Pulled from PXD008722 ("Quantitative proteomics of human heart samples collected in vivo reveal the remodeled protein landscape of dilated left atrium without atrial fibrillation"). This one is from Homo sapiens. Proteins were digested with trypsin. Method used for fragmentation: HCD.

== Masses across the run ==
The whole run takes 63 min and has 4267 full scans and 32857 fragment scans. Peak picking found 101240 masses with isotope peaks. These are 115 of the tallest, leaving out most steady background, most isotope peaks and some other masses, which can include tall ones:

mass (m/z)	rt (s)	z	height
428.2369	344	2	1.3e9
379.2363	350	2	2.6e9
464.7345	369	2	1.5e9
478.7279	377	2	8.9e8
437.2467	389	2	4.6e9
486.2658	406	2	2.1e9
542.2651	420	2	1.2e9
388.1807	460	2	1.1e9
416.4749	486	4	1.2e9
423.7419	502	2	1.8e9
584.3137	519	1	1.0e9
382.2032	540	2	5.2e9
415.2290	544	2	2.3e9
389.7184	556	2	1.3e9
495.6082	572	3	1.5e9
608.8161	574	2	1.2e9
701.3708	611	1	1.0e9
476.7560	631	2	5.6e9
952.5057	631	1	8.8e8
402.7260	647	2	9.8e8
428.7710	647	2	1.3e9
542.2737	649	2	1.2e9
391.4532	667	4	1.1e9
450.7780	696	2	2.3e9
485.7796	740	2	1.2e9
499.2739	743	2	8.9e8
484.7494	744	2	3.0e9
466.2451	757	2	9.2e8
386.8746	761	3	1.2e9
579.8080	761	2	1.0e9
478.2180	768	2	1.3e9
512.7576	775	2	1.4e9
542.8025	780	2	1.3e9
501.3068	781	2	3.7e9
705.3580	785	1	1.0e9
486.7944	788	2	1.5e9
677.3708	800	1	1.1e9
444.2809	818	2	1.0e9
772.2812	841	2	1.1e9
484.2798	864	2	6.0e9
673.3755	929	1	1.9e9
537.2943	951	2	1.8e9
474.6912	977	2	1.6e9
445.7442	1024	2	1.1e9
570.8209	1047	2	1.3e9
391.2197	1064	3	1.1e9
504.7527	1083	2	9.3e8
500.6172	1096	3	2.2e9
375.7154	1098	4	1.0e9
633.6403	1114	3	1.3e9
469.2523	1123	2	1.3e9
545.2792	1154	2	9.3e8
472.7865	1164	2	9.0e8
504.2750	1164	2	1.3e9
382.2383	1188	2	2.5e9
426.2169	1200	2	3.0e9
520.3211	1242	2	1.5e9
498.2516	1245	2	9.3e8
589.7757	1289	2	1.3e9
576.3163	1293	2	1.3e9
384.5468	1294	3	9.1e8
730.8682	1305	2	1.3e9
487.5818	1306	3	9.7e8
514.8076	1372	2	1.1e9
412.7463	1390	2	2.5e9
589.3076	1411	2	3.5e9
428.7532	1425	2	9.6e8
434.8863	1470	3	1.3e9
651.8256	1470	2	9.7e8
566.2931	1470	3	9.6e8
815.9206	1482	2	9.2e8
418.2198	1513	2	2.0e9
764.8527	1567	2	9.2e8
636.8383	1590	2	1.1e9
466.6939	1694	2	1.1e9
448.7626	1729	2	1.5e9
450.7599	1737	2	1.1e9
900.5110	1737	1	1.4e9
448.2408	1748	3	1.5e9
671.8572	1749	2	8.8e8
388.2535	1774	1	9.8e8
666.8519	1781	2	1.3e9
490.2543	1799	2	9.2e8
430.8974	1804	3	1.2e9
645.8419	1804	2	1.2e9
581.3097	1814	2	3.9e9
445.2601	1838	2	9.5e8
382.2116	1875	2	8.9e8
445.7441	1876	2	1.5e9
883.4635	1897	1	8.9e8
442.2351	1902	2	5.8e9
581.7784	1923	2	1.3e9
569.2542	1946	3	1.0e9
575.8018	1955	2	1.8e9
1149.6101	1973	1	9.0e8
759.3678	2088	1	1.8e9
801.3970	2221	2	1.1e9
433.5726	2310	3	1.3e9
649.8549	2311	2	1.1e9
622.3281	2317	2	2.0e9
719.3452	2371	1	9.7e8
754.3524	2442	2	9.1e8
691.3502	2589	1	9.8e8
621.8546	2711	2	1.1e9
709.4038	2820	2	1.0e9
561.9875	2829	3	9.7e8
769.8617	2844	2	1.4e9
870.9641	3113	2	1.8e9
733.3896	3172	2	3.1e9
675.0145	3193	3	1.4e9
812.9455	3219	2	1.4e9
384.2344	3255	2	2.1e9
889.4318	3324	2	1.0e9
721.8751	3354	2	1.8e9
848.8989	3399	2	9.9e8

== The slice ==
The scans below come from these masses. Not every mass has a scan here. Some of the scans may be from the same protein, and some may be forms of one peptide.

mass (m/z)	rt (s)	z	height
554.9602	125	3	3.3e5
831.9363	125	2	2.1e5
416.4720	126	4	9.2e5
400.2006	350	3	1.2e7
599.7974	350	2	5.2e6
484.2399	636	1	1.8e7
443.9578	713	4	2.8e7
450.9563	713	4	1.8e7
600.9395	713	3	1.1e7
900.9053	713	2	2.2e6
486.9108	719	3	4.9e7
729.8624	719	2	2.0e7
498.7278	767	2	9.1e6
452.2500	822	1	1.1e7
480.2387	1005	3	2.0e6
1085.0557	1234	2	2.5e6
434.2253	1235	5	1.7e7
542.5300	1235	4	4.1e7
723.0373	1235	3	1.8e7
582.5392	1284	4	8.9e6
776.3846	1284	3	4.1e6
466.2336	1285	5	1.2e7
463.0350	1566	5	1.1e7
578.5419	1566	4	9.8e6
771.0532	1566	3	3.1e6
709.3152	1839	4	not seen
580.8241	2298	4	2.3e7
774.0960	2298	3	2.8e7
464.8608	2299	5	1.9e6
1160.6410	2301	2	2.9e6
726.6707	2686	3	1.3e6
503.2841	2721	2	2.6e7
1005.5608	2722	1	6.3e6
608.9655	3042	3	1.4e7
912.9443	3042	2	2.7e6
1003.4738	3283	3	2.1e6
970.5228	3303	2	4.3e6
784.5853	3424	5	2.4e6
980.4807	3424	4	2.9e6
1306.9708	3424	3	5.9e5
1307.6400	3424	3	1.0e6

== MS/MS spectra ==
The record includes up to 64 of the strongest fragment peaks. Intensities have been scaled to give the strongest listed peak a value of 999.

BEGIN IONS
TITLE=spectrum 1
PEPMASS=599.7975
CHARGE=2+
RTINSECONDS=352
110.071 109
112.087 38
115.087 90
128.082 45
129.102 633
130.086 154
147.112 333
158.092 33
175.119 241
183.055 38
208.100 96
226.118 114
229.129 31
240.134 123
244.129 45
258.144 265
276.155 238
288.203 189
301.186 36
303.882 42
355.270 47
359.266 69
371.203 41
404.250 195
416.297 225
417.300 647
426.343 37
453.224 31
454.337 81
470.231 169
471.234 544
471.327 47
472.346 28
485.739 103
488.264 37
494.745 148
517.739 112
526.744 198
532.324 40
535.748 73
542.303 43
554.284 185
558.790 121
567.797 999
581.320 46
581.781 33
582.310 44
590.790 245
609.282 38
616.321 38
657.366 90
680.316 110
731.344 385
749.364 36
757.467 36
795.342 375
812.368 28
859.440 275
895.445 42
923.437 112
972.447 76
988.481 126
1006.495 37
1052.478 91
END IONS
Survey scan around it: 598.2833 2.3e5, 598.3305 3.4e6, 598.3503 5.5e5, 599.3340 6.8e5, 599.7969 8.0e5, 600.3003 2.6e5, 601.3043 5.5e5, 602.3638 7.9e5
Fragment annotation:
m/z 147.112: y1+
m/z 276.155: y2+
m/z 404.250: y3+
m/z 895.445: y8+
m/z 609.282: b5+
m/z 680.316: b6+
m/z 795.342: b7+
m/z 923.437: b8+
m/z 1052.478: b9+
m/z 526.744: b9++
m/z 129.102: y1-H2O+
m/z 130.086: y1-NH3+
m/z 258.144: y2-H2O+
m/z 616.321: b6-CH4SO+
m/z 731.344: b7-CH4SO+
m/z 859.440: b8-CH4SO+
m/z 988.481: b9-CH4SO+
m/z 517.739: b9-H2O++
m/z 567.797: precursor-CH4SO++
m/z 590.790: precursor-H2O++
m/z 112.087: immonium R-NH3
Proposed peptide: M[+15.9949]RGTFADKEK
Confidence in the match: near certain, 99%
Competing matches: n/a

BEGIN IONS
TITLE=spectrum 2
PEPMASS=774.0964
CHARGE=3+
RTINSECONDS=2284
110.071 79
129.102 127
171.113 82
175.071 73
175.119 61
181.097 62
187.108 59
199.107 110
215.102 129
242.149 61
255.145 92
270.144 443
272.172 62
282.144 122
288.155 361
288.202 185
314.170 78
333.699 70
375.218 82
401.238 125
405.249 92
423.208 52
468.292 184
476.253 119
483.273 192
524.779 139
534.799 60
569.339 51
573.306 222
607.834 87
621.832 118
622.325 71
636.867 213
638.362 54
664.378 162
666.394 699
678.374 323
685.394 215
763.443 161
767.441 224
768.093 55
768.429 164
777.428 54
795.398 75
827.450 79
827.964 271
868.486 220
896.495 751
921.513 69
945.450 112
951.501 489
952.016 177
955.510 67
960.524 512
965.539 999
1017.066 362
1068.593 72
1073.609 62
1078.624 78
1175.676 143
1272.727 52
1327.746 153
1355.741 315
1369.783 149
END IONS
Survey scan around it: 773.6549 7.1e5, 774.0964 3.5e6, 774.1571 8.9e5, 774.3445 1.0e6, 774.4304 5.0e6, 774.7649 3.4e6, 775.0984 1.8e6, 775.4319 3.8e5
Fragment annotation:
m/z 175.119: y1+
m/z 272.172: y2+
m/z 468.292: y4+
m/z 569.339: y5+
m/z 666.394: y6+
m/z 333.699: y6++
m/z 767.441: y7+
m/z 868.486: y8+
m/z 965.539: y9+
m/z 483.273: y9++
m/z 1078.624: y10+
m/z 1175.676: y11+
m/z 1272.727: y12+
m/z 636.867: y12++
m/z 1369.783: y13+
m/z 685.394: y13++
m/z 763.443: y14++
m/z 896.495: y16++
m/z 960.524: y17++
m/z 1017.066: y18++
m/z 1073.609: y19++
m/z 175.071: b2+
m/z 288.155: b3+
m/z 401.238: b4+
m/z 795.398: b7+
m/z 951.501: b8+
m/z 476.253: b8++
m/z 524.779: b9++
m/z 573.306: b10++
m/z 621.832: b11++
m/z 1355.741: b12+
m/z 678.374: b12++
m/z 777.428: b14++
m/z 255.145: y2-NH3+
m/z 375.218: y7-H2O++
m/z 952.016: y17-NH3++
m/z 270.144: b3-H2O+
m/z 1327.746: a12+
m/z 768.093: precursor-H2O+++
m/z 171.113: internal-PT-CO
m/z 181.097: internal-PT-H2O
m/z 199.107: internal-PT
m/z 242.149: internal-LQ
m/z 405.249: internal-PPPL
m/z 423.208: internal-HER
m/z 110.071: immonium H
Proposed peptide: SSILQHERPPPLPTTPTPVPR
Confidence in the match: near certain, 99%
Competing matches: n/a

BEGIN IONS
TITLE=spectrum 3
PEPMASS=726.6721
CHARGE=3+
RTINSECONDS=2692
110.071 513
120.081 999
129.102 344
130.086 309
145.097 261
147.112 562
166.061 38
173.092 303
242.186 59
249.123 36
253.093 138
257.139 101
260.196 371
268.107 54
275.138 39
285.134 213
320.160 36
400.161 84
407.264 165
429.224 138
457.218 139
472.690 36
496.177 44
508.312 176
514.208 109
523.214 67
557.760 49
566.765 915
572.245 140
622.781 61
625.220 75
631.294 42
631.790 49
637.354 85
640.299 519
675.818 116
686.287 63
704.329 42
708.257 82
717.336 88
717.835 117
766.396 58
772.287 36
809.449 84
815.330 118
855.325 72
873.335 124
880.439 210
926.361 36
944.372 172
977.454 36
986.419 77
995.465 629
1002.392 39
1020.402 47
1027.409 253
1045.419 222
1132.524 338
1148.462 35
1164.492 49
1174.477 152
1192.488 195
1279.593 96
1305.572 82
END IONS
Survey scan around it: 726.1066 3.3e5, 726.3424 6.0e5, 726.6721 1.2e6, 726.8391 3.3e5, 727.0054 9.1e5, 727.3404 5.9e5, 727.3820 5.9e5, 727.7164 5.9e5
Fragment annotation: -
Proposed peptide: none found

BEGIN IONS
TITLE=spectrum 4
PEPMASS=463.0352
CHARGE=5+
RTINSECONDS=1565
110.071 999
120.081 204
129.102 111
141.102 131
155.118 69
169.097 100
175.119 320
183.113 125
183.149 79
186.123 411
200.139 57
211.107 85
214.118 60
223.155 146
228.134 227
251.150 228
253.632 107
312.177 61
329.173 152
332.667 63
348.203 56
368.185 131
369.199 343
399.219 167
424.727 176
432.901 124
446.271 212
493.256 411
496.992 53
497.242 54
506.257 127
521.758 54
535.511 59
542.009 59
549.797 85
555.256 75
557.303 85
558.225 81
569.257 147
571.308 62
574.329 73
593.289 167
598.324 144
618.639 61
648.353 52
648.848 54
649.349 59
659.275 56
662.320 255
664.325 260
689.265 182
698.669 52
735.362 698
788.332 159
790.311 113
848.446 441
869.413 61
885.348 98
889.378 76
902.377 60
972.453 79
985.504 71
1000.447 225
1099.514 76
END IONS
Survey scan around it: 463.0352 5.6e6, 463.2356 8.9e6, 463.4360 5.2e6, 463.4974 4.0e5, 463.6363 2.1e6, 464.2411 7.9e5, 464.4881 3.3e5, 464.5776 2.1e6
Fragment annotation:
m/z 175.119: y1+
m/z 312.177: y2+
m/z 369.199: y3+
m/z 506.257: y4+
m/z 253.632: y4++
m/z 593.289: y5+
m/z 664.325: y6+
m/z 332.667: y6++
m/z 735.362: y7+
m/z 368.185: y7++
m/z 848.446: y8+
m/z 424.727: y8++
m/z 985.504: y9+
m/z 493.256: y9++
m/z 329.173: y9+++
m/z 549.797: y10++
m/z 598.324: y11++
m/z 399.219: y11+++
m/z 648.848: y12++
m/z 432.901: y12+++
m/z 618.639: y17+++
m/z 662.320: y18+++
m/z 228.134: b2+
m/z 211.107: b2-NH3+
m/z 555.256: b5-NH3+
m/z 200.139: a2+
m/z 186.123: internal-NV-CO
m/z 214.118: internal-NV
m/z 223.155: internal-LH-CO
m/z 251.150: internal-LH
m/z 348.203: internal-PLH
m/z 110.071: immonium H
m/z 649.349: y12++ isotope
Proposed peptide: INVMNRGDDTPLHLAASHGHR
Confidence in the match: near certain, 99%
Competing matches: n/a

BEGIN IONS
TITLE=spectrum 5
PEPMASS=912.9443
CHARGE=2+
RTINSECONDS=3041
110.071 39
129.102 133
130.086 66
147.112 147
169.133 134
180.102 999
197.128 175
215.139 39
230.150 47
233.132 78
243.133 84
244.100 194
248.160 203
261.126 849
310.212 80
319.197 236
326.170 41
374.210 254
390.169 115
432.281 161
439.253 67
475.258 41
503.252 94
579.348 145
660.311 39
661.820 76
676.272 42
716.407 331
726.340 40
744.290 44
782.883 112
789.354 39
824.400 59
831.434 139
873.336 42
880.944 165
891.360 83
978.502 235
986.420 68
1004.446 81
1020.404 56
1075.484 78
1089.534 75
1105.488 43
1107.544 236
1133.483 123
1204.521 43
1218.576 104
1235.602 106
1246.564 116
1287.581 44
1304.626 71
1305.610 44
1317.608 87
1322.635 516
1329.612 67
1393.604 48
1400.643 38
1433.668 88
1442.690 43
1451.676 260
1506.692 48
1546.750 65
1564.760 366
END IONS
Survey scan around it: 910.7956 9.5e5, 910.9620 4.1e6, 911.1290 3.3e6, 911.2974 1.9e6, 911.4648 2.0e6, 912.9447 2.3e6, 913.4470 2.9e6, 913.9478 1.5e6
Fragment annotation:
m/z 147.112: y1+
m/z 248.160: y2+
m/z 319.197: y3+
m/z 432.281: y4+
m/z 579.348: y5+
m/z 716.407: y6+
m/z 831.434: y7+
m/z 978.502: y8+
m/z 1107.544: y9+
m/z 1235.602: y10+
m/z 1322.635: y11+
m/z 661.820: y11++
m/z 1451.676: y12+
m/z 726.340: y12++
m/z 1564.760: y13+
m/z 782.883: y13++
m/z 261.126: b2+
m/z 374.210: b3+
m/z 503.252: b4+
m/z 1393.604: b11+
m/z 1506.692: b12+
m/z 129.102: y1-H2O+
m/z 130.086: y1-NH3+
m/z 230.150: y2-H2O+
m/z 1089.534: y9-H2O+
m/z 1218.576: y10-NH3+
m/z 1304.626: y11-H2O+
m/z 1305.610: y11-NH3+
m/z 1433.668: y12-H2O+
m/z 1546.750: y13-H2O+
m/z 197.128: b2-CH4SO+
m/z 310.212: b3-CH4SO+
m/z 439.253: b4-CH4SO+
m/z 1329.612: b11-CH4SO+
m/z 1442.690: b12-CH4SO+
m/z 233.132: a2+
m/z 475.258: a4+
m/z 880.944: precursor-CH4SO++
m/z 215.139: internal-LE-CO
m/z 243.133: internal-LE
m/z 390.169: internal-M[+15.9949]LE
m/z 110.071: immonium H
Proposed peptide: LM[+15.9949]LESQEFDHFLATK
Confidence in the match: near certain, 99%
Competing matches: n/a

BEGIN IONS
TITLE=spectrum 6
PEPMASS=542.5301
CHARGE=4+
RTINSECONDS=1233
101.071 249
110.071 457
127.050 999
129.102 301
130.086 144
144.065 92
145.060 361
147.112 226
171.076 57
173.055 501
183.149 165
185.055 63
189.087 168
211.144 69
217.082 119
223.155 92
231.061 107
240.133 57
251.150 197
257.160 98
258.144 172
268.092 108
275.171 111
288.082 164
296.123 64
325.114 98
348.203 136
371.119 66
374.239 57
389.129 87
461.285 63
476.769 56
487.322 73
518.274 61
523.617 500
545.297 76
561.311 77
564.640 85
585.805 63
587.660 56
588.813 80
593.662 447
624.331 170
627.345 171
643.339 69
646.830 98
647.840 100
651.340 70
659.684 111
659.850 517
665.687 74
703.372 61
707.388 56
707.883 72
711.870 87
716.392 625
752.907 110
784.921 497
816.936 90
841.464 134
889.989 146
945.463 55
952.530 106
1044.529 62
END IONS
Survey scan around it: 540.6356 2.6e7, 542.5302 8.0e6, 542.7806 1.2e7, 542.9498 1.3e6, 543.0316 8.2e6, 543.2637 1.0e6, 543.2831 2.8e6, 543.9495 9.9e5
Fragment annotation:
m/z 147.112: y1+
m/z 275.171: y2+
m/z 374.239: y3+
m/z 487.322: y4+
m/z 952.530: y8+
m/z 476.769: y8++
m/z 545.297: y9++
m/z 588.813: y10++
m/z 624.331: y11++
m/z 659.850: y12++
m/z 716.392: y13++
m/z 784.921: y14++
m/z 523.617: y14+++
m/z 841.464: y15++
m/z 561.311: y15+++
m/z 889.989: y16++
m/z 593.662: y16+++
m/z 627.345: y17+++
m/z 665.687: y18+++
m/z 173.055: b2+
m/z 288.082: b3+
m/z 389.129: b4+
m/z 129.102: y1-H2O+
m/z 130.086: y1-NH3+
m/z 257.160: y2-H2O+
m/z 258.144: y2-NH3+
m/z 651.340: y12-NH3++
m/z 707.388: y13-H2O++
m/z 707.883: y13-NH3++
m/z 371.119: b4-H2O+
m/z 145.060: a2+
m/z 183.149: internal-PL-CO
m/z 189.087: internal-DT-CO
m/z 211.144: internal-PL
m/z 217.082: internal-DT
m/z 223.155: internal-LH-CO
m/z 231.061: internal-DD
m/z 251.150: internal-LH
m/z 348.203: internal-PLH
m/z 461.285: internal-PLHL
m/z 101.071: immonium Q
m/z 110.071: immonium H
Proposed peptide: GDDTPLHLAASHGHRDIVQK
Confidence in the match: near certain, 99%
Competing matches: n/a

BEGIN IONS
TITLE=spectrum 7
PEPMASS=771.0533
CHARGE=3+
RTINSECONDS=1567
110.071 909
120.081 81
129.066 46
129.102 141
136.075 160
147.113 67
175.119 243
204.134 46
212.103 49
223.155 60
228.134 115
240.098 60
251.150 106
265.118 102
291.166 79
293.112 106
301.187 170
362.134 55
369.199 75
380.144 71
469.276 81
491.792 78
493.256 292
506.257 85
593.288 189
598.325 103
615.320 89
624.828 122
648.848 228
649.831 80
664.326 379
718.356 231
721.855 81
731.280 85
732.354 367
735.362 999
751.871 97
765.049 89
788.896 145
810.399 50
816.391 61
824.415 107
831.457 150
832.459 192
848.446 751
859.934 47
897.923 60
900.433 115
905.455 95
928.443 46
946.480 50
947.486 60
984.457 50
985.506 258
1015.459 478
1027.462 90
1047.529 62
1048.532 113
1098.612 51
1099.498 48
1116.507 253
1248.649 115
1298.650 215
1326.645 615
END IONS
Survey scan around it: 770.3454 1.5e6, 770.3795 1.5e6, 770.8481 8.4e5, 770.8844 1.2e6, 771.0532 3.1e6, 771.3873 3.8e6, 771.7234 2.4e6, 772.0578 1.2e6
Same neutral mass as scan 4, at another charge and at about the same time. Recurring here: that scan's y5+, y6+, y7+, y8+, y9+, y9++, y11++ and y12++.
Fragment annotation:
m/z 175.119: y1+
m/z 369.199: y3+
m/z 506.257: y4+
m/z 593.288: y5+
m/z 664.326: y6+
m/z 735.362: y7+
m/z 848.446: y8+
m/z 985.506: y9+
m/z 493.256: y9++
m/z 598.325: y11++
m/z 648.848: y12++
m/z 228.134: b2+
m/z 900.433: b8+
m/z 1015.459: b9+
m/z 1116.507: b10+
m/z 1326.645: b12+
m/z 732.354: b13++
m/z 788.896: b14++
m/z 824.415: b15++
m/z 859.934: b16++
m/z 984.457: y18-NH3++
m/z 1298.650: a12+
m/z 765.049: precursor-H2O+++
m/z 223.155: internal-LH-CO
m/z 251.150: internal-LH
m/z 110.071: immonium H
Proposed peptide: INVMNRGDDTPLHLAASHGHR
Confidence in the match: near certain, 99%
Competing matches: n/a

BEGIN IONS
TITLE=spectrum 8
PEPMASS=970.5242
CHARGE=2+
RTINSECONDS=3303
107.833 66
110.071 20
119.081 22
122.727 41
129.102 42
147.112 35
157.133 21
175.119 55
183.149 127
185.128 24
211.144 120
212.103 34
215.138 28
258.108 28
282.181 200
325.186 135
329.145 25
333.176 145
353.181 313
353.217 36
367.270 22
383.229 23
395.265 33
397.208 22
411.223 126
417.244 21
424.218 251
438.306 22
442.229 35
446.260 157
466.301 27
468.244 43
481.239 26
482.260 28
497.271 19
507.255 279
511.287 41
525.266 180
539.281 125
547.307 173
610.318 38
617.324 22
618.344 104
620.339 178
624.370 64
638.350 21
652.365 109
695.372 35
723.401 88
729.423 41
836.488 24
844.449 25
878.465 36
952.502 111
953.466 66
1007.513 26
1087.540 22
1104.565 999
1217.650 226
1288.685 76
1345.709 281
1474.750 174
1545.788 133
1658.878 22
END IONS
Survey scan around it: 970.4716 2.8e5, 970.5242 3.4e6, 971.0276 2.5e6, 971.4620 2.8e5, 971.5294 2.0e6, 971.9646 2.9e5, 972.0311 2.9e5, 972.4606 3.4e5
Fragment annotation:
m/z 175.119: y1+
m/z 417.244: y3+
m/z 617.324: y5+
m/z 844.449: y7+
m/z 1007.513: y8+
m/z 1104.565: y9+
m/z 1217.650: y10+
m/z 1288.685: y11+
m/z 1345.709: y12+
m/z 1474.750: y13+
m/z 1545.788: y14+
m/z 1658.878: y15+
m/z 878.465: y16++
m/z 185.128: b2+
m/z 282.181: b3+
m/z 395.265: b4+
m/z 466.301: b5+
m/z 652.365: b7+
m/z 723.401: b8+
m/z 836.488: b9+
m/z 1087.540: y9-NH3+
m/z 157.133: a2+
m/z 367.270: a4+
m/z 438.306: a5+
m/z 624.370: a7+
m/z 183.149: internal-PL-CO
m/z 211.144: internal-PL
m/z 258.108: internal-AEG
m/z 329.145: internal-AEGA
m/z 353.217: internal-APLA
m/z 411.223: internal-PLAE
m/z 468.244: internal-PLAEG
m/z 539.281: internal-PLAEGA
Proposed peptide: IAPLAEGALPYNLAELQ[+0.9840]R
Confidence in the match: likely, 80%
Competing matches: IAPLAEGALPYN[+0.9840]LAELQR (long shot, 15%)
The peaks do not settle the modification site.

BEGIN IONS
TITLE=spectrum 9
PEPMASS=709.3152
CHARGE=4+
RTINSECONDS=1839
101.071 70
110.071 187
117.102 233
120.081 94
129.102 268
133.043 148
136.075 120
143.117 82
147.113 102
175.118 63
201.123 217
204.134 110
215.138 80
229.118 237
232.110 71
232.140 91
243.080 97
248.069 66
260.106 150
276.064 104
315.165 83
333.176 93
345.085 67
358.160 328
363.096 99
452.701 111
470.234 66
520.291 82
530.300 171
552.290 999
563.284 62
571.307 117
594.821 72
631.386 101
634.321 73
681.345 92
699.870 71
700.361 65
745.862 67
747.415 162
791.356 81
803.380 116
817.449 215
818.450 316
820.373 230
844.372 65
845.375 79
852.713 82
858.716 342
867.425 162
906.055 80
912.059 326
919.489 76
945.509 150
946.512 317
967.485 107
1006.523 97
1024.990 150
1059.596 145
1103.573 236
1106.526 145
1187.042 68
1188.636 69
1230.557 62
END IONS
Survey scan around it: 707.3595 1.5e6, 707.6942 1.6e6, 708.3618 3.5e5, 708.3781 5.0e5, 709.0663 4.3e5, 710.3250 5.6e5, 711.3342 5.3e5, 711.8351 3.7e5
Fragment annotation:
m/z 147.113: y1+
m/z 204.134: y2+
m/z 333.176: y3+
m/z 470.234: y4+
m/z 681.345: y12++
m/z 745.862: y13++
m/z 803.380: y14++
m/z 867.425: y15++
m/z 967.485: y17++
m/z 1024.990: y18++
m/z 1106.526: y19++
m/z 791.356: y20+++
m/z 820.373: y21+++
m/z 858.716: y22+++
m/z 912.059: y23+++
m/z 260.106: b2+
m/z 129.102: y1-H2O+
m/z 315.165: y3-H2O+
m/z 232.110: a2+
m/z 345.085: internal-C[+57.0215]DS-H2O
m/z 363.096: internal-C[+57.0215]DS
m/z 110.071: immonium H
m/z 120.081: immonium F
m/z 133.043: immonium C(cam)
m/z 136.075: immonium Y
Proposed peptide: VC[+57.0215]DSC[+57.0215]YDSIKDEDRTSLATFHEGK picked at isotope +1
Confidence in the match: near certain, 99%
Competing matches: n/a

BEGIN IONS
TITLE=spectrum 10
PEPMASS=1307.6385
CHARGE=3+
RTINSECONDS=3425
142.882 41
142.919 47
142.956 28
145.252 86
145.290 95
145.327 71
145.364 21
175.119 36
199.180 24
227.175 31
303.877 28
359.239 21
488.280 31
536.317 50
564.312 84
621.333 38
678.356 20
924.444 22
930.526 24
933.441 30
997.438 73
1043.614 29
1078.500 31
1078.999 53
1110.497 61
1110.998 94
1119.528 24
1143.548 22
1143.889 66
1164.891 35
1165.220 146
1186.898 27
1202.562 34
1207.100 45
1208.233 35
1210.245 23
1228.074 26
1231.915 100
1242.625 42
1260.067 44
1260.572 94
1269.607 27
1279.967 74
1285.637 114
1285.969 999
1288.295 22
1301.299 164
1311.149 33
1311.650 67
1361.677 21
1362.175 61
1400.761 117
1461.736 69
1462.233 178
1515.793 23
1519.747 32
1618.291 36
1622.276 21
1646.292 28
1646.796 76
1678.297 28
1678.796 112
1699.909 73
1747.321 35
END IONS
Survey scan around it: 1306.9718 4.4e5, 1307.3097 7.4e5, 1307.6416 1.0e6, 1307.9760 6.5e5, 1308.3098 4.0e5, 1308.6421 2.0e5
Fragment annotation:
m/z 175.119: y1+
m/z 359.239: y3+
m/z 488.280: y4+
m/z 930.526: y8+
m/z 1043.614: y9+
m/z 1400.761: y12+
m/z 1515.793: y13+
m/z 1699.909: y15+
m/z 1207.100: y21++
m/z 1242.625: y22++
m/z 1311.149: y23++
m/z 1361.677: y24++
m/z 1461.736: y26++
m/z 1678.297: y31++
m/z 227.175: b2+
m/z 564.312: b5+
m/z 621.333: b6+
m/z 678.356: b7+
m/z 997.438: b10+
m/z 924.444: b18++
m/z 1110.497: b21++
m/z 1202.562: b23++
m/z 1260.067: b24++
m/z 1646.292: y31-CH4SO++
m/z 933.441: b10-CH4SO+
m/z 199.180: a2+
m/z 536.317: a5+
m/z 1285.637: precursor-CH4SO+++
m/z 1301.299: precursor-NH3+++
m/z 1110.998: b21++ isotope
m/z 1260.572: b24++ isotope
m/z 1285.969: precursor-CH4SO+++ isotope
m/z 1311.650: y23++ isotope
m/z 1362.175: y24++ isotope
m/z 1462.233: y26++ isotope
m/z 1646.796: y31-CH4SO++ isotope
m/z 1678.796: y31++ isotope
Proposed peptide: LLAEHGGGM[+15.9949]DSLTHAGQRPC[+57.0215]DLADEEVLSLLEELAR picked at isotope +2
Confidence in the match: near certain, 99%
Competing matches: n/a

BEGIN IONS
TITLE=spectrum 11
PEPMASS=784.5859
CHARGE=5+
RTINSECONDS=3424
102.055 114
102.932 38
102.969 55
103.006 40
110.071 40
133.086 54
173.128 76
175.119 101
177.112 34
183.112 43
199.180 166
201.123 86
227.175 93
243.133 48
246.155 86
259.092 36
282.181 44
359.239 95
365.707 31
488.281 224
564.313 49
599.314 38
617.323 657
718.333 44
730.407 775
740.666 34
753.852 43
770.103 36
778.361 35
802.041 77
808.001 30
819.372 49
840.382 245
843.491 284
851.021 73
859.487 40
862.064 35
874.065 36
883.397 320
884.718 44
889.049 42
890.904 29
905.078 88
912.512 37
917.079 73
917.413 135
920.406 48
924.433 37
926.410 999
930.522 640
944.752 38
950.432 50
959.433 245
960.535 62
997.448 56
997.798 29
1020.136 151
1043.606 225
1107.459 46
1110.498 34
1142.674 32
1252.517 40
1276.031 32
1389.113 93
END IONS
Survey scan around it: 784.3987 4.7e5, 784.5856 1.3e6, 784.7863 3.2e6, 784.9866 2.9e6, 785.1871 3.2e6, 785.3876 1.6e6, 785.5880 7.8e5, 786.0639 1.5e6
Fragment annotation:
m/z 175.119: y1+
m/z 246.155: y2+
m/z 359.239: y3+
m/z 488.281: y4+
m/z 617.323: y5+
m/z 730.407: y6+
m/z 365.707: y6++
m/z 843.491: y7+
m/z 930.522: y8+
m/z 1043.606: y9+
m/z 1142.674: y10+
m/z 227.175: b2+
m/z 564.313: b5+
m/z 718.333: b14++
m/z 753.852: b15++
m/z 924.433: b18++
m/z 1110.498: b21++
m/z 740.666: b21+++
m/z 778.361: b22+++
m/z 802.041: b23+++
m/z 840.382: b24+++
m/z 883.397: b25+++
m/z 1389.113: b26++
m/z 926.410: b26+++
m/z 959.433: b27+++
m/z 599.314: y5-H2O+
m/z 912.512: y8-H2O+
m/z 199.180: a2+
m/z 173.128: internal-SL-CO
m/z 183.112: internal-SL-H2O
m/z 201.123: internal-SL
m/z 243.133: internal-LE
m/z 259.092: internal-EE
m/z 102.055: immonium E
m/z 110.071: immonium H
Proposed peptide: LLAEHGGGM[+15.9949]DSLTHAGQRPC[+57.0215]DLADEEVLSLLEELAR
Confidence in the match: near certain, 99%
Competing matches: n/a

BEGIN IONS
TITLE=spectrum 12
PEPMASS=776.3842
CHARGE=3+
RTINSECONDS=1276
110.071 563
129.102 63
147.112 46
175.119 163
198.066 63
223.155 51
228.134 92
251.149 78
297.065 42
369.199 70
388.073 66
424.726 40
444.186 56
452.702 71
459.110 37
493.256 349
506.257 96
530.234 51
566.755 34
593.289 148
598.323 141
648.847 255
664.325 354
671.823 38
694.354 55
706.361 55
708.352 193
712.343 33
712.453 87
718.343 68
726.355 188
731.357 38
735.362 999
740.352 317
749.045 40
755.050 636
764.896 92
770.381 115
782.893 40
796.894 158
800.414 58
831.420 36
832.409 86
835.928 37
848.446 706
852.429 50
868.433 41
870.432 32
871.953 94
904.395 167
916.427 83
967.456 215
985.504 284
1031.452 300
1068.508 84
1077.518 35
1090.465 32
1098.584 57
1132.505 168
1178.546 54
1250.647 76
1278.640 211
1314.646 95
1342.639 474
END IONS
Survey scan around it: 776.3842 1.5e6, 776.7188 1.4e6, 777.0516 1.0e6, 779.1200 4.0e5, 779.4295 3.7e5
Relative to scan 4, this peptide measures about 15.99 Da heavier. The peaks in common include scan 4's y6+, y7+, y8+, y8++, y9+, y9++, y11++ and y12++.
Fragment annotation:
m/z 175.119: y1+
m/z 369.199: y3+
m/z 506.257: y4+
m/z 593.289: y5+
m/z 664.325: y6+
m/z 735.362: y7+
m/z 848.446: y8+
m/z 424.726: y8++
m/z 985.504: y9+
m/z 493.256: y9++
m/z 1098.584: y10+
m/z 598.323: y11++
m/z 648.847: y12++
m/z 706.361: y13++
m/z 870.432: y16++
m/z 228.134: b2+
m/z 916.427: b8+
m/z 1031.452: b9+
m/z 1132.505: b10+
m/z 566.755: b10++
m/z 1342.639: b12+
m/z 671.823: b12++
m/z 740.352: b13++
m/z 796.894: b14++
m/z 832.409: b15++
m/z 718.343: y7-NH3+
m/z 831.420: y8-NH3+
m/z 852.429: b8-CH4SO+
m/z 967.456: b9-CH4SO+
m/z 1278.640: b12-CH4SO+
m/z 1068.508: b20-NH3++
m/z 1314.646: a12+
m/z 755.050: precursor-CH4SO+++
m/z 770.381: precursor-H2O+++
m/z 223.155: internal-LH-CO
m/z 251.149: internal-LH
m/z 110.071: immonium H
Proposed peptide: INVM[+15.9949]NRGDDTPLHLAASHGHR
Confidence in the match: near certain, 99%
Competing matches: n/a

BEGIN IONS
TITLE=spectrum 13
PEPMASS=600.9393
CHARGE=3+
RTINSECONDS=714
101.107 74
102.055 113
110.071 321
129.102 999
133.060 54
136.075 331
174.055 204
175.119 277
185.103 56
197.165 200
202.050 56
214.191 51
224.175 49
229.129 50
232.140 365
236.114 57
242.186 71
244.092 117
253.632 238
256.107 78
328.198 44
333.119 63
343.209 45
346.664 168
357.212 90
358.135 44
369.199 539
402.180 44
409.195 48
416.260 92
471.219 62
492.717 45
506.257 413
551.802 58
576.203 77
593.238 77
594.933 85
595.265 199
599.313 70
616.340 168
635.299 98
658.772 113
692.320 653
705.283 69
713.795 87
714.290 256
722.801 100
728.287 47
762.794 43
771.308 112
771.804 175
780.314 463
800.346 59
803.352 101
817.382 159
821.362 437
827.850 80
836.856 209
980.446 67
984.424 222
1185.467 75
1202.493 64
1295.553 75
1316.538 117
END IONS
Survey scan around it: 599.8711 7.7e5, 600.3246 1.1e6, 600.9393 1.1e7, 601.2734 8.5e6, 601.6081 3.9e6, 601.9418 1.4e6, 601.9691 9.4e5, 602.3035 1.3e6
Fragment annotation:
m/z 175.119: y1+
m/z 232.140: y2+
m/z 369.199: y3+
m/z 185.103: y3++
m/z 506.257: y4+
m/z 253.632: y4++
m/z 635.299: y5+
m/z 692.320: y6+
m/z 346.664: y6++
m/z 821.362: y7+
m/z 984.424: y8+
m/z 492.717: y8++
m/z 1202.493: y9+
m/z 1316.538: y10+
m/z 658.772: y10++
m/z 722.801: y11++
m/z 780.314: y12++
m/z 836.856: y13++
m/z 242.186: b2+
m/z 357.212: b3+
m/z 599.313: b5+
m/z 817.382: b6+
m/z 409.195: b6++
m/z 980.446: b7+
m/z 1295.553: b10+
m/z 803.352: y7-H2O+
m/z 402.180: y7-H2O++
m/z 1185.467: y9-NH3+
m/z 593.238: y9-NH3++
m/z 713.795: y11-H2O++
m/z 714.290: y11-NH3++
m/z 771.308: y12-H2O++
m/z 771.804: y12-NH3++
m/z 827.850: y13-H2O++
m/z 224.175: b2-H2O+
m/z 101.107: a1+
m/z 214.191: a2+
m/z 594.933: precursor-H2O+++
m/z 595.265: precursor-NH3+++
m/z 244.092: internal-DQ
m/z 333.119: internal-NW[+31.9898]
m/z 358.135: internal-DQN
m/z 471.219: internal-IDQN
m/z 576.203: internal-DQNW[+31.9898]
m/z 102.055: immonium E
m/z 110.071: immonium H
m/z 136.075: immonium Y
Proposed peptide: KIDQNW[+31.9898]YEGEHHGR
Confidence in the match: very likely, 90%
Competing matches: n/a

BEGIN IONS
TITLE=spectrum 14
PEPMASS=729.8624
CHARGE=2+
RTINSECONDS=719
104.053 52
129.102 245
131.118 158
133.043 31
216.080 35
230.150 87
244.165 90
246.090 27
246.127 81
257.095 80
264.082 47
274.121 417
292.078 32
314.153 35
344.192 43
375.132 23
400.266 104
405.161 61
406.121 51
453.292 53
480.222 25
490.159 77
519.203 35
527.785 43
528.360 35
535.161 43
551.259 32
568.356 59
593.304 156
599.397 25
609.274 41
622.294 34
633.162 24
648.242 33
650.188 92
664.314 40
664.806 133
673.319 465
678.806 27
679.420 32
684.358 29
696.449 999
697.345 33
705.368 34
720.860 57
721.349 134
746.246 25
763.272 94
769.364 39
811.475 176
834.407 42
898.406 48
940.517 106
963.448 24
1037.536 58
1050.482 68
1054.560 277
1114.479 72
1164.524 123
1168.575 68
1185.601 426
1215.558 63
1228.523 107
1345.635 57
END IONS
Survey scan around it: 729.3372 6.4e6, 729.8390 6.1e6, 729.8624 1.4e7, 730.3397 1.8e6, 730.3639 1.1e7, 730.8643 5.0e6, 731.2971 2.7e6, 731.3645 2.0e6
Fragment annotation:
m/z 244.165: y2+
m/z 400.266: y3+
m/z 528.360: y4+
m/z 599.397: y5+
m/z 696.449: y6+
m/z 811.475: y7+
m/z 940.517: y8+
m/z 1054.560: y9+
m/z 527.785: y9++
m/z 1185.601: y10+
m/z 593.304: y10++
m/z 1345.635: y11+
m/z 673.319: y11++
m/z 274.121: b2+
m/z 405.161: b3+
m/z 519.203: b4+
m/z 648.242: b5+
m/z 763.272: b6+
m/z 1215.558: b10+
m/z 129.102: y1-H2O+
m/z 679.420: y6-NH3+
m/z 1037.536: y9-NH3+
m/z 1168.575: y10-NH3+
m/z 664.314: y11-H2O++
m/z 664.806: y11-NH3++
m/z 746.246: b6-NH3+
m/z 246.127: a2+
m/z 720.860: precursor-H2O++
m/z 721.349: precursor-NH3++
m/z 246.090: internal-MN
m/z 264.082: internal-C[+57.0215]M-CO
m/z 292.078: internal-C[+57.0215]M
m/z 375.132: internal-MNE
m/z 406.121: internal-C[+57.0215]MN
m/z 453.292: internal-PAKR
m/z 490.159: internal-MNED
m/z 535.161: internal-C[+57.0215]MNE
m/z 104.053: immonium M
m/z 133.043: immonium C(cam)
Proposed peptide: IC[+57.0215]MNEDPAKRPK
Confidence in the match: near certain, 99%
Competing matches: n/a

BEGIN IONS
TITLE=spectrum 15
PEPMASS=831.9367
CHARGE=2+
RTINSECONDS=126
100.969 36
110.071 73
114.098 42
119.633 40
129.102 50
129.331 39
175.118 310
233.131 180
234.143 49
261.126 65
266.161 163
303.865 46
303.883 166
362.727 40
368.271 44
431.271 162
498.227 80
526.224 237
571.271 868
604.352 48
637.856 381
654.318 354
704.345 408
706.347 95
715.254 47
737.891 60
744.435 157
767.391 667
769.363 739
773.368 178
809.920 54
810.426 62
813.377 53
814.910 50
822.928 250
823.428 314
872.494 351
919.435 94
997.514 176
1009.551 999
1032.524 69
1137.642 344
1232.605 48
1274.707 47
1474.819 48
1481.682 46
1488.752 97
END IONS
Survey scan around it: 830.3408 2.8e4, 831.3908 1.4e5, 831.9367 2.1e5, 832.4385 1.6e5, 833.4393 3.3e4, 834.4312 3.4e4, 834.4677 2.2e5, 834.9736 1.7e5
Fragment annotation:
m/z 175.118: y1+
m/z 431.271: y3+
m/z 744.435: y6+
m/z 872.494: y7+
m/z 1009.551: y8+
m/z 1137.642: y9+
m/z 1274.707: y10+
m/z 637.856: y10++
m/z 737.891: y12++
m/z 526.224: b5+
m/z 654.318: b6+
m/z 919.435: b8+
m/z 1032.524: b9+
m/z 1232.605: b11+
m/z 1488.752: b13+
m/z 773.368: b7-H2O+
m/z 498.227: a5+
m/z 822.928: precursor-H2O++
m/z 823.428: precursor-NH3++
m/z 266.161: internal-HK
m/z 110.071: immonium H
Proposed peptide: TSAEHKHQLAEQKR
Confidence in the match: near certain, 99%
Competing matches: n/a

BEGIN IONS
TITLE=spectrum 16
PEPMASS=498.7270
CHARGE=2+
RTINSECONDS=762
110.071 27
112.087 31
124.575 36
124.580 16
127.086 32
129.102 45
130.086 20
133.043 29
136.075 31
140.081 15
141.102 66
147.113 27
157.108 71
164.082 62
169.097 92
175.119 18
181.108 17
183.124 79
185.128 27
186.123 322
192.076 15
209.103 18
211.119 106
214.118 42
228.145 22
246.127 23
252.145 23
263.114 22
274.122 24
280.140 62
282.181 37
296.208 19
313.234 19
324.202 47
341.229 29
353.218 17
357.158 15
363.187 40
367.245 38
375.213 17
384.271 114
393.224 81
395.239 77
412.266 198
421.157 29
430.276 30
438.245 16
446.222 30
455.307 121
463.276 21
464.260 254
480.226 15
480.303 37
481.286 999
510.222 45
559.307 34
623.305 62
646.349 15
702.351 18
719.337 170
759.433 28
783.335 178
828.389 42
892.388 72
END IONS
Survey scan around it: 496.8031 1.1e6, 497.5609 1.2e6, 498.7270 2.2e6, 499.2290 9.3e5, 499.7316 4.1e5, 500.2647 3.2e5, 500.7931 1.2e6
Fragment annotation:
m/z 147.113: y1+
m/z 363.187: y3+
m/z 510.222: y4+
m/z 623.305: y5+
m/z 783.335: y6+
m/z 214.118: b2+
m/z 129.102: y1-H2O+
m/z 130.086: y1-NH3+
m/z 446.222: y4-CH4SO+
m/z 559.307: y5-CH4SO+
m/z 719.337: y6-CH4SO+
m/z 186.123: a2+
m/z 133.043: immonium C(cam)
Proposed peptide: NVC[+57.0215]LM[+15.9949]TDK
Confidence in the match: near certain, 99%
Competing matches: n/a

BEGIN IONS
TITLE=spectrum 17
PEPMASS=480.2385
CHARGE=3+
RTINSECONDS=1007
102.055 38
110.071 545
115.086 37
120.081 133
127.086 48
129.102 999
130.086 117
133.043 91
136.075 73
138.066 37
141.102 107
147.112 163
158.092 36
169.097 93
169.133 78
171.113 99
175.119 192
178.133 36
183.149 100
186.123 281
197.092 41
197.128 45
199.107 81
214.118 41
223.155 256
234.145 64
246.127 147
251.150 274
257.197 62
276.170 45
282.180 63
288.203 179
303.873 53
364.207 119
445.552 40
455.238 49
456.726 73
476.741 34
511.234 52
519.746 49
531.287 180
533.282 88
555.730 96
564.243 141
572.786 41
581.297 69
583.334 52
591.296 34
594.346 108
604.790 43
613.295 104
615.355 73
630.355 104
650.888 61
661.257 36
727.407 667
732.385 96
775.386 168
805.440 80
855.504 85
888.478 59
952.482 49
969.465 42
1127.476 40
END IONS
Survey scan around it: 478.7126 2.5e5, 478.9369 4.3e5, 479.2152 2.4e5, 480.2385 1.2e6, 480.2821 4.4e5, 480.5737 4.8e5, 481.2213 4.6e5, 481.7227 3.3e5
Compared with scan 16, the neutral mass is about 442.25 Da heavier. The peaks in common include that scan's b2+ and y1+. Moved by the same mass: scan 16's y3+ to 805.440 (y7+ here), y4+ to 952.482 (y8+ here).
Fragment annotation:
m/z 147.112: y1+
m/z 234.145: y2+
m/z 805.440: y7+
m/z 952.482: y8+
m/z 476.741: y8++
m/z 533.282: y9++
m/z 613.295: y10++
m/z 214.118: b2+
m/z 129.102: y1-H2O+
m/z 130.086: y1-NH3+
m/z 888.478: y8-CH4SO+
m/z 581.297: y10-CH4SO++
m/z 604.790: y10-NH3++
m/z 197.092: b2-NH3+
m/z 186.123: a2+
m/z 133.043: immonium C(cam)
Proposed peptide: NVC[+57.0215]LM[+15.9949]TDKNLSK
Confidence in the match: very likely, 90%
Competing matches: n/a

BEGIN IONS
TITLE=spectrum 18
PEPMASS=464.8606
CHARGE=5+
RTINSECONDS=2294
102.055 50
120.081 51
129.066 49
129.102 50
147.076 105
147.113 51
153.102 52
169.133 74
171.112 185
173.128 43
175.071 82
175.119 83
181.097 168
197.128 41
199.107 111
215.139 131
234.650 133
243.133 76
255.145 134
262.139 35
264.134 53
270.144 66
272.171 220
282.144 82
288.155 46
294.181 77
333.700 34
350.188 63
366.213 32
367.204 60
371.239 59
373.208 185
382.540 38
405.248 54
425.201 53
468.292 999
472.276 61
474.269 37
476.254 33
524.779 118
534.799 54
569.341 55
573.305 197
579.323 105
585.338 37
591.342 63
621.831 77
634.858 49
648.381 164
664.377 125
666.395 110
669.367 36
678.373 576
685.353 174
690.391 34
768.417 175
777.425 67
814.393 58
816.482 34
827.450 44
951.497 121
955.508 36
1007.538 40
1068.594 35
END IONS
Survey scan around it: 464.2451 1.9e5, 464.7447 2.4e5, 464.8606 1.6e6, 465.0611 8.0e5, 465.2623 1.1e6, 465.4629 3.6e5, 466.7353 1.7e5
The same neutral mass as scan 2, in a different charge state and at about the same time. Recurring here: that scan's b12++, b14++, y1+, y2+, y4+, y5+, y6+ and y6++.
Fragment annotation:
m/z 175.119: y1+
m/z 272.171: y2+
m/z 371.239: y3+
m/z 468.292: y4+
m/z 234.650: y4++
m/z 569.341: y5+
m/z 666.395: y6+
m/z 333.700: y6++
m/z 175.071: b2+
m/z 288.155: b3+
m/z 951.497: b8+
m/z 476.254: b8++
m/z 524.779: b9++
m/z 350.188: b9+++
m/z 573.305: b10++
m/z 382.540: b10+++
m/z 621.831: b11++
m/z 678.373: b12++
m/z 777.425: b14++
m/z 255.145: y2-NH3+
m/z 648.381: y6-H2O+
m/z 474.269: y9-H2O++
m/z 270.144: b3-H2O+
m/z 669.367: b12-H2O++
m/z 768.417: b14-H2O++
m/z 147.076: a2+
m/z 169.133: internal-PV-CO
m/z 171.112: internal-PT-CO
m/z 181.097: internal-PT-H2O
m/z 197.128: internal-PV
m/z 199.107: internal-PT
m/z 294.181: internal-PVP
m/z 405.248: internal-PPPL
m/z 102.055: immonium E
Proposed peptide: SSILQHERPPPLPTTPTPVPR
Confidence in the match: near certain, 99%
Competing matches: n/a

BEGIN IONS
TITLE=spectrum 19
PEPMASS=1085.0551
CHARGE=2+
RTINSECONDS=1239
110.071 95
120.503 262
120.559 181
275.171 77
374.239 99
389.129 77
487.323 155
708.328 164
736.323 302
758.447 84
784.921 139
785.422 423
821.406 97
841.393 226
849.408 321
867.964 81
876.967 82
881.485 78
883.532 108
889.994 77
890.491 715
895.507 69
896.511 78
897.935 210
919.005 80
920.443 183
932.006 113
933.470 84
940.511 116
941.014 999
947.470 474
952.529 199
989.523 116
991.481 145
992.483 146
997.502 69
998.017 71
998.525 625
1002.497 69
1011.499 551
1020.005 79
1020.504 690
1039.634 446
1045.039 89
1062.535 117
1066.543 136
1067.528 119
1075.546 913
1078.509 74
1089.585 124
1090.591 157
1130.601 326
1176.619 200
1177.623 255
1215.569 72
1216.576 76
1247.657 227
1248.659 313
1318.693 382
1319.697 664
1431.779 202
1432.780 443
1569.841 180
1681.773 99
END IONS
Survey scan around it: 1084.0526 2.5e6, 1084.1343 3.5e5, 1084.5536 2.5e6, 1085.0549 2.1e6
Fragment annotation:
m/z 275.171: y2+
m/z 374.239: y3+
m/z 487.323: y4+
m/z 758.447: y6+
m/z 895.507: y7+
m/z 952.529: y8+
m/z 1089.585: y9+
m/z 1176.619: y10+
m/z 1247.657: y11+
m/z 1318.693: y12+
m/z 1431.779: y13+
m/z 784.921: y14++
m/z 889.994: y16++
m/z 940.511: y17++
m/z 998.017: y18++
m/z 389.129: b4+
m/z 736.323: b7+
m/z 849.408: b8+
m/z 920.443: b9+
m/z 991.481: b10+
m/z 1078.509: b11+
m/z 1215.569: b12+
m/z 932.006: y17-NH3++
m/z 708.328: a7+
m/z 1075.546: precursor-NH3++
m/z 110.071: immonium H
m/z 785.422: y14++ isotope
m/z 890.491: y16++ isotope
m/z 896.511: y7+ isotope
m/z 941.014: y17++ isotope
m/z 992.483: b10+ isotope
m/z 998.525: y18++ isotope
m/z 1090.591: y9+ isotope
m/z 1177.623: y10+ isotope
m/z 1216.576: b12+ isotope
m/z 1248.659: y11+ isotope
m/z 1319.697: y12+ isotope
m/z 1432.780: y13+ isotope
Proposed peptide: GDDTPLHLAASHGHRDIVQK picked at isotope +2
Confidence in the match: near certain, 99%
Competing matches: n/a

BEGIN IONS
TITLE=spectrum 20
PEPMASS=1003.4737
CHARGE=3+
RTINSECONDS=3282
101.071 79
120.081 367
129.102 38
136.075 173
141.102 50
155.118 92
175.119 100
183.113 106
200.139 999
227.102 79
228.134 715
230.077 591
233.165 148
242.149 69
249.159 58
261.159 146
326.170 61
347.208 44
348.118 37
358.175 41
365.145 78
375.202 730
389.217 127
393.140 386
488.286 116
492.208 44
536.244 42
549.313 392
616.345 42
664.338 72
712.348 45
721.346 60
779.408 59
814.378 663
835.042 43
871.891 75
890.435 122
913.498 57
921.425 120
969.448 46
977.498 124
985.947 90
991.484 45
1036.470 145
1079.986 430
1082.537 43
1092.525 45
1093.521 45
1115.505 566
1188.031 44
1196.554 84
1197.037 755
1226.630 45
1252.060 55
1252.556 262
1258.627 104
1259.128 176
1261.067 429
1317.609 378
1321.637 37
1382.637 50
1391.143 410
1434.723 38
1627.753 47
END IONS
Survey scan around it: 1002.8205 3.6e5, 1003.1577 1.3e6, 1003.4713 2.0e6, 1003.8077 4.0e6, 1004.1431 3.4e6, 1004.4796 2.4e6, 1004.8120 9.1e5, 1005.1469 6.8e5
Fragment annotation:
m/z 175.119: y1+
m/z 549.313: y4+
m/z 664.338: y5+
m/z 890.435: y7+
m/z 991.484: y8+
m/z 721.346: y11++
m/z 1627.753: y13+
m/z 814.378: y13++
m/z 871.891: y14++
m/z 921.425: y15++
m/z 985.947: y16++
m/z 1036.470: y17++
m/z 1079.986: y18++
m/z 1115.505: y19++
m/z 1197.037: y20++
m/z 1261.067: y21++
m/z 1317.609: y22++
m/z 1391.143: y23++
m/z 228.134: b2+
m/z 375.202: b3+
m/z 488.286: b4+
m/z 616.345: b5+
m/z 779.408: b6+
m/z 712.348: y11-H2O++
m/z 1188.031: y20-H2O++
m/z 1252.060: y21-H2O++
m/z 1252.556: y21-NH3++
m/z 1382.637: y23-NH3++
m/z 358.175: b3-NH3+
m/z 200.139: a2+
m/z 347.208: a3+
m/z 227.102: internal-PE
m/z 233.165: internal-IF-CO
m/z 242.149: internal-LQ
m/z 261.159: internal-IF
m/z 389.217: internal-FLQ
m/z 101.071: immonium Q
m/z 120.081: immonium F
m/z 136.075: immonium Y
Proposed peptide: NIFLQYASTEVDGERYMTPEDFVQR
Confidence in the match: near certain, 99%
Competing matches: n/a

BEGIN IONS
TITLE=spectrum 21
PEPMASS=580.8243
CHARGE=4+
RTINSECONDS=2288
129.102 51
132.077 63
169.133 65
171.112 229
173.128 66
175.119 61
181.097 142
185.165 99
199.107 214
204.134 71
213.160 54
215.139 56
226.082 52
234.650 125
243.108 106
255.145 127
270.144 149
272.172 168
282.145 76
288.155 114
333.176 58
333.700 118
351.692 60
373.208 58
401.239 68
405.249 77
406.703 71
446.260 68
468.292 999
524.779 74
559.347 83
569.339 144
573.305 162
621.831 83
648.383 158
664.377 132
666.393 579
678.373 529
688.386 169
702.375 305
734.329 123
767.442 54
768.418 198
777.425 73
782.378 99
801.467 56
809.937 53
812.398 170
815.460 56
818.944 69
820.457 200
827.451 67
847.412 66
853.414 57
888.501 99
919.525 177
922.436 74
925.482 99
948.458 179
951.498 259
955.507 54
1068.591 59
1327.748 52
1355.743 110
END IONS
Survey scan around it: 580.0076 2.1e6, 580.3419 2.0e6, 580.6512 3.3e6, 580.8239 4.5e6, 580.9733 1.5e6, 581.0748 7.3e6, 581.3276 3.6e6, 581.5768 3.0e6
The same neutral mass as scan 2, in a different charge state and at about the same time. Recurring here: scan 2's b14++, y1+, y2+, y4+, y5+, y6+, y6++ and y7+.
Fragment annotation:
m/z 175.119: y1+
m/z 272.172: y2+
m/z 468.292: y4+
m/z 234.650: y4++
m/z 569.339: y5+
m/z 666.393: y6+
m/z 333.700: y6++
m/z 767.442: y7+
m/z 288.155: b3+
m/z 401.239: b4+
m/z 951.498: b8+
m/z 524.779: b9++
m/z 573.305: b10++
m/z 621.831: b11++
m/z 1355.743: b12+
m/z 678.373: b12++
m/z 777.425: b14++
m/z 255.145: y2-NH3+
m/z 648.383: y6-H2O+
m/z 270.144: b3-H2O+
m/z 768.418: b14-H2O++
m/z 818.944: b15-H2O++
m/z 1327.748: a12+
m/z 171.112: internal-PT-CO
m/z 181.097: internal-PT-H2O
m/z 199.107: internal-PT
m/z 405.249: internal-PPPL
Proposed peptide: SSILQHERPPPLPTTPTPVPR
Confidence in the match: near certain, 99%
Competing matches: n/a
Further peaks fit a co-eluting peptide: VSHVSTGGGASLELLEGK (3+, m/z 580.97): y2+ 204.134, y3+ 333.176, y4+ 446.260, y5+ 559.347, y6+ 688.386, b9+ 782.378, y7+ 801.467, b10+ 853.414, y8+ 888.501

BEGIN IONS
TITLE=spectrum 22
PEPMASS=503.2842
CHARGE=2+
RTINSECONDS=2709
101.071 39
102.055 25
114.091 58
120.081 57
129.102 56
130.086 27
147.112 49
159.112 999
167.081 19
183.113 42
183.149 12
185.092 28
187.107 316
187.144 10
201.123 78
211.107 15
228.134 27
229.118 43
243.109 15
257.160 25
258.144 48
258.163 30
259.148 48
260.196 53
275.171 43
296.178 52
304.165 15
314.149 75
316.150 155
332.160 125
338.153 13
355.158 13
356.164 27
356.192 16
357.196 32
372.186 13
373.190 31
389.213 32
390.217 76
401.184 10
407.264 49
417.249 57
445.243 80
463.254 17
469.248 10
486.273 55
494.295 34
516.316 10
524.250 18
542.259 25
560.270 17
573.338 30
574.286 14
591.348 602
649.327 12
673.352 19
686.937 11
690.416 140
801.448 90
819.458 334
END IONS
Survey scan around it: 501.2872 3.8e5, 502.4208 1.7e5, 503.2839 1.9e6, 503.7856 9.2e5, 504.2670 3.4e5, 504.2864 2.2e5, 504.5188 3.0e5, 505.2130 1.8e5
Fragment annotation:
m/z 147.112: y1+
m/z 260.196: y2+
m/z 407.264: y3+
m/z 494.295: y4+
m/z 591.348: y5+
m/z 296.178: y5++
m/z 690.416: y6+
m/z 819.458: y7+
m/z 187.107: b2+
m/z 316.150: b3+
m/z 129.102: y1-H2O+
m/z 130.086: y1-NH3+
m/z 573.338: y5-H2O+
m/z 801.448: y7-H2O+
m/z 159.112: a2+
m/z 167.081: internal-PS-H2O
m/z 185.092: internal-PS
m/z 201.123: internal-VE-CO
m/z 211.107: internal-VE-H2O
m/z 229.118: internal-VE
m/z 314.149: internal-PSF-H2O
m/z 332.160: internal-PSF
m/z 445.243: internal-PSFL
m/z 102.055: immonium E
m/z 120.081: immonium F
Proposed peptide: SVEVPSFLK
Confidence in the match: near certain, 99%
Competing matches: n/a

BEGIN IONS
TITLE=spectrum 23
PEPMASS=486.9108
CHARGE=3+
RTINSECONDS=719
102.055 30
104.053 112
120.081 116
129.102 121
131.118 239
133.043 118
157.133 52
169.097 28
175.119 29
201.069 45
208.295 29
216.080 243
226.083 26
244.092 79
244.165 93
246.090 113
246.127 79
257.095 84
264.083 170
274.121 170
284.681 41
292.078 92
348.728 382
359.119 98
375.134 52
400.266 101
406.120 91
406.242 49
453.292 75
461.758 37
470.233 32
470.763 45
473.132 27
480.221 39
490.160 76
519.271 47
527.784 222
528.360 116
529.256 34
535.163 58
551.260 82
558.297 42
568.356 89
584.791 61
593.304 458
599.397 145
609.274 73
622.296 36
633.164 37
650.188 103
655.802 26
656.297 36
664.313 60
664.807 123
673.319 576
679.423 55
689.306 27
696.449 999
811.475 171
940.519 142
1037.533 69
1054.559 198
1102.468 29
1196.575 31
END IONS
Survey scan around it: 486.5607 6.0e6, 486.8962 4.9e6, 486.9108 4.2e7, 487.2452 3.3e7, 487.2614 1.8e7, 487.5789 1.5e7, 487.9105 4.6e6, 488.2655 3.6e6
Same neutral mass as scan 14, in a different charge state and at about the same time. Recurring here: scan 14's y5+, y6+, y7+, y8+, y9+, y9++, y10++ and y11++.
Fragment annotation:
m/z 244.165: y2+
m/z 400.266: y3+
m/z 528.360: y4+
m/z 599.397: y5+
m/z 696.449: y6+
m/z 348.728: y6++
m/z 811.475: y7+
m/z 406.242: y7++
m/z 940.519: y8+
m/z 470.763: y8++
m/z 1054.559: y9+
m/z 527.784: y9++
m/z 593.304: y10++
m/z 673.319: y11++
m/z 274.121: b2+
m/z 129.102: y1-H2O+
m/z 679.423: y6-NH3+
m/z 461.758: y8-H2O++
m/z 1037.533: y9-NH3+
m/z 519.271: y9-NH3++
m/z 584.791: y10-NH3++
m/z 664.313: y11-H2O++
m/z 664.807: y11-NH3++
m/z 246.127: a2+
m/z 169.097: internal-PA
m/z 226.083: internal-NE-H2O
m/z 244.092: internal-NE
m/z 246.090: internal-MN
m/z 264.083: internal-C[+57.0215]M-CO
m/z 292.078: internal-C[+57.0215]M
m/z 359.119: internal-NED
m/z 375.134: internal-MNE
m/z 406.120: internal-C[+57.0215]MN
m/z 453.292: internal-PAKR
m/z 490.160: internal-MNED
m/z 535.163: internal-C[+57.0215]MNE
m/z 102.055: immonium E
m/z 104.053: immonium M
m/z 133.043: immonium C(cam)
Proposed peptide: IC[+57.0215]MNEDPAKRPK
Confidence in the match: near certain, 99%
Competing matches: n/a

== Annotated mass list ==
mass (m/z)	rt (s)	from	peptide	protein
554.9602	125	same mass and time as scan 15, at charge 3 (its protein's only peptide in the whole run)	TSAEHKHQLAEQKR	RNF41 (rests on one peptide)
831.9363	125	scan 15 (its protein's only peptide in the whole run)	TSAEHKHQLAEQKR	RNF41 (rests on one peptide)
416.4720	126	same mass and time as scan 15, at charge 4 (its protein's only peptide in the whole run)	TSAEHKHQLAEQKR	RNF41 (rests on one peptide)
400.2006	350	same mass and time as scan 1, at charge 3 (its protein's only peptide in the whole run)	M[+15.9949]RGTFADKEK	SNRPB2 (rests on one peptide)
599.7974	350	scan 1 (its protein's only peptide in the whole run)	M[+15.9949]RGTFADKEK	SNRPB2 (rests on one peptide)
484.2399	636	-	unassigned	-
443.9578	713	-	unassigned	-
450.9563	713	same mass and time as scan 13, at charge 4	KIDQNW[+31.9898]YEGEHHGR	SORBS2 (or a close relative)
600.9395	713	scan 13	KIDQNW[+31.9898]YEGEHHGR	SORBS2 (or a close relative)
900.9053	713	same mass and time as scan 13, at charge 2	KIDQNW[+31.9898]YEGEHHGR	SORBS2 (or a close relative)
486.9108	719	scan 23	IC[+57.0215]MNEDPAKRPK	ILK
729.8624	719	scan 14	IC[+57.0215]MNEDPAKRPK	ILK
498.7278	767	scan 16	NVC[+57.0215]LM[+15.9949]TDK	ADHFE1
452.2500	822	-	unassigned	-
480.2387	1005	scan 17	NVC[+57.0215]LM[+15.9949]TDKNLSK	ADHFE1
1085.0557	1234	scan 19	GDDTPLHLAASHGHRDIVQK picked at isotope +2	ILK
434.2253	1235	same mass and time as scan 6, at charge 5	GDDTPLHLAASHGHRDIVQK	ILK
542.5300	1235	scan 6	GDDTPLHLAASHGHRDIVQK	ILK
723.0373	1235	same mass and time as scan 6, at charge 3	GDDTPLHLAASHGHRDIVQK	ILK
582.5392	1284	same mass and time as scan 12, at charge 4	INVM[+15.9949]NRGDDTPLHLAASHGHR	ILK
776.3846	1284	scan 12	INVM[+15.9949]NRGDDTPLHLAASHGHR	ILK
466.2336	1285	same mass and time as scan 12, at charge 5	INVM[+15.9949]NRGDDTPLHLAASHGHR	ILK
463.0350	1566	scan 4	INVMNRGDDTPLHLAASHGHR	ILK
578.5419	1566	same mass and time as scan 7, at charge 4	INVMNRGDDTPLHLAASHGHR	ILK
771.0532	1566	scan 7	INVMNRGDDTPLHLAASHGHR	ILK
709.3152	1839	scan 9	VC[+57.0215]DSC[+57.0215]YDSIKDEDRTSLATFHEGK picked at isotope +1	WDFY1
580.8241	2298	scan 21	SSILQHERPPPLPTTPTPVPR	SORBS2 (or a close relative)
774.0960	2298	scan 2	SSILQHERPPPLPTTPTPVPR	SORBS2 (or a close relative)
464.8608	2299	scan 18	SSILQHERPPPLPTTPTPVPR	SORBS2 (or a close relative)
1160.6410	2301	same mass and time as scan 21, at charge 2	SSILQHERPPPLPTTPTPVPR	SORBS2 (or a close relative)
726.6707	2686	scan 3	unassigned	-
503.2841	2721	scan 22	SVEVPSFLK	SORBS2
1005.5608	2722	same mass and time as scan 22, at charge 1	SVEVPSFLK	SORBS2
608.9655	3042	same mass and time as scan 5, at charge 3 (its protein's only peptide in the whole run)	LM[+15.9949]LESQEFDHFLATK	DHTKD1 (rests on one peptide)
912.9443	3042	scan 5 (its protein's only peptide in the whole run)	LM[+15.9949]LESQEFDHFLATK	DHTKD1 (rests on one peptide)
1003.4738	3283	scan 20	NIFLQYASTEVDGERYMTPEDFVQR	SLC25A12
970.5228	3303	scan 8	IAPLAEGALPYNLAELQ[+0.9840]R (site uncertain)	SLC25A12
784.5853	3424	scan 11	LLAEHGGGM[+15.9949]DSLTHAGQRPC[+57.0215]DLADEEVLSLLEELAR	PPP1R12C
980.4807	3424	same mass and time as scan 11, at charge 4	LLAEHGGGM[+15.9949]DSLTHAGQRPC[+57.0215]DLADEEVLSLLEELAR	PPP1R12C
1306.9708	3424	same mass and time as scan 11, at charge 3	LLAEHGGGM[+15.9949]DSLTHAGQRPC[+57.0215]DLADEEVLSLLEELAR	PPP1R12C
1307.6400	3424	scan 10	LLAEHGGGM[+15.9949]DSLTHAGQRPC[+57.0215]DLADEEVLSLLEELAR picked at isotope +2	PPP1R12C

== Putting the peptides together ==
- Scans 2, 13, 18, 21 and 22: 3 peptides of Isoform 10 of Sorbin and SH3 domain-containing protein 2 (SORBS2, O94875-10). These scans cover residues 88-96, 399-419 and 619-632 of its 824 residues. 2 of the peptides could also come from a close relative.
- Scans 4, 6, 7, 12, 14, 19 and 23: 3 peptides of Scaffold protein ILK (ILK, Q13418). These scans cover residues 60-85 and 427-438 of its 452 residues.
- Scans 8 and 20: 2 peptides of Electrogenic aspartate/glutamate antiporter SLC25A12, mitochondrial (SLC25A12, O75746). These scans cover residues 18-42 and 292-309 of its 678 residues.
- Scans 16 and 17: 2 peptides of Hydroxyacid-oxoacid transhydrogenase, mitochondrial (ADHFE1, Q8IWW8). These scans cover residues 75-86 of its 467 residues.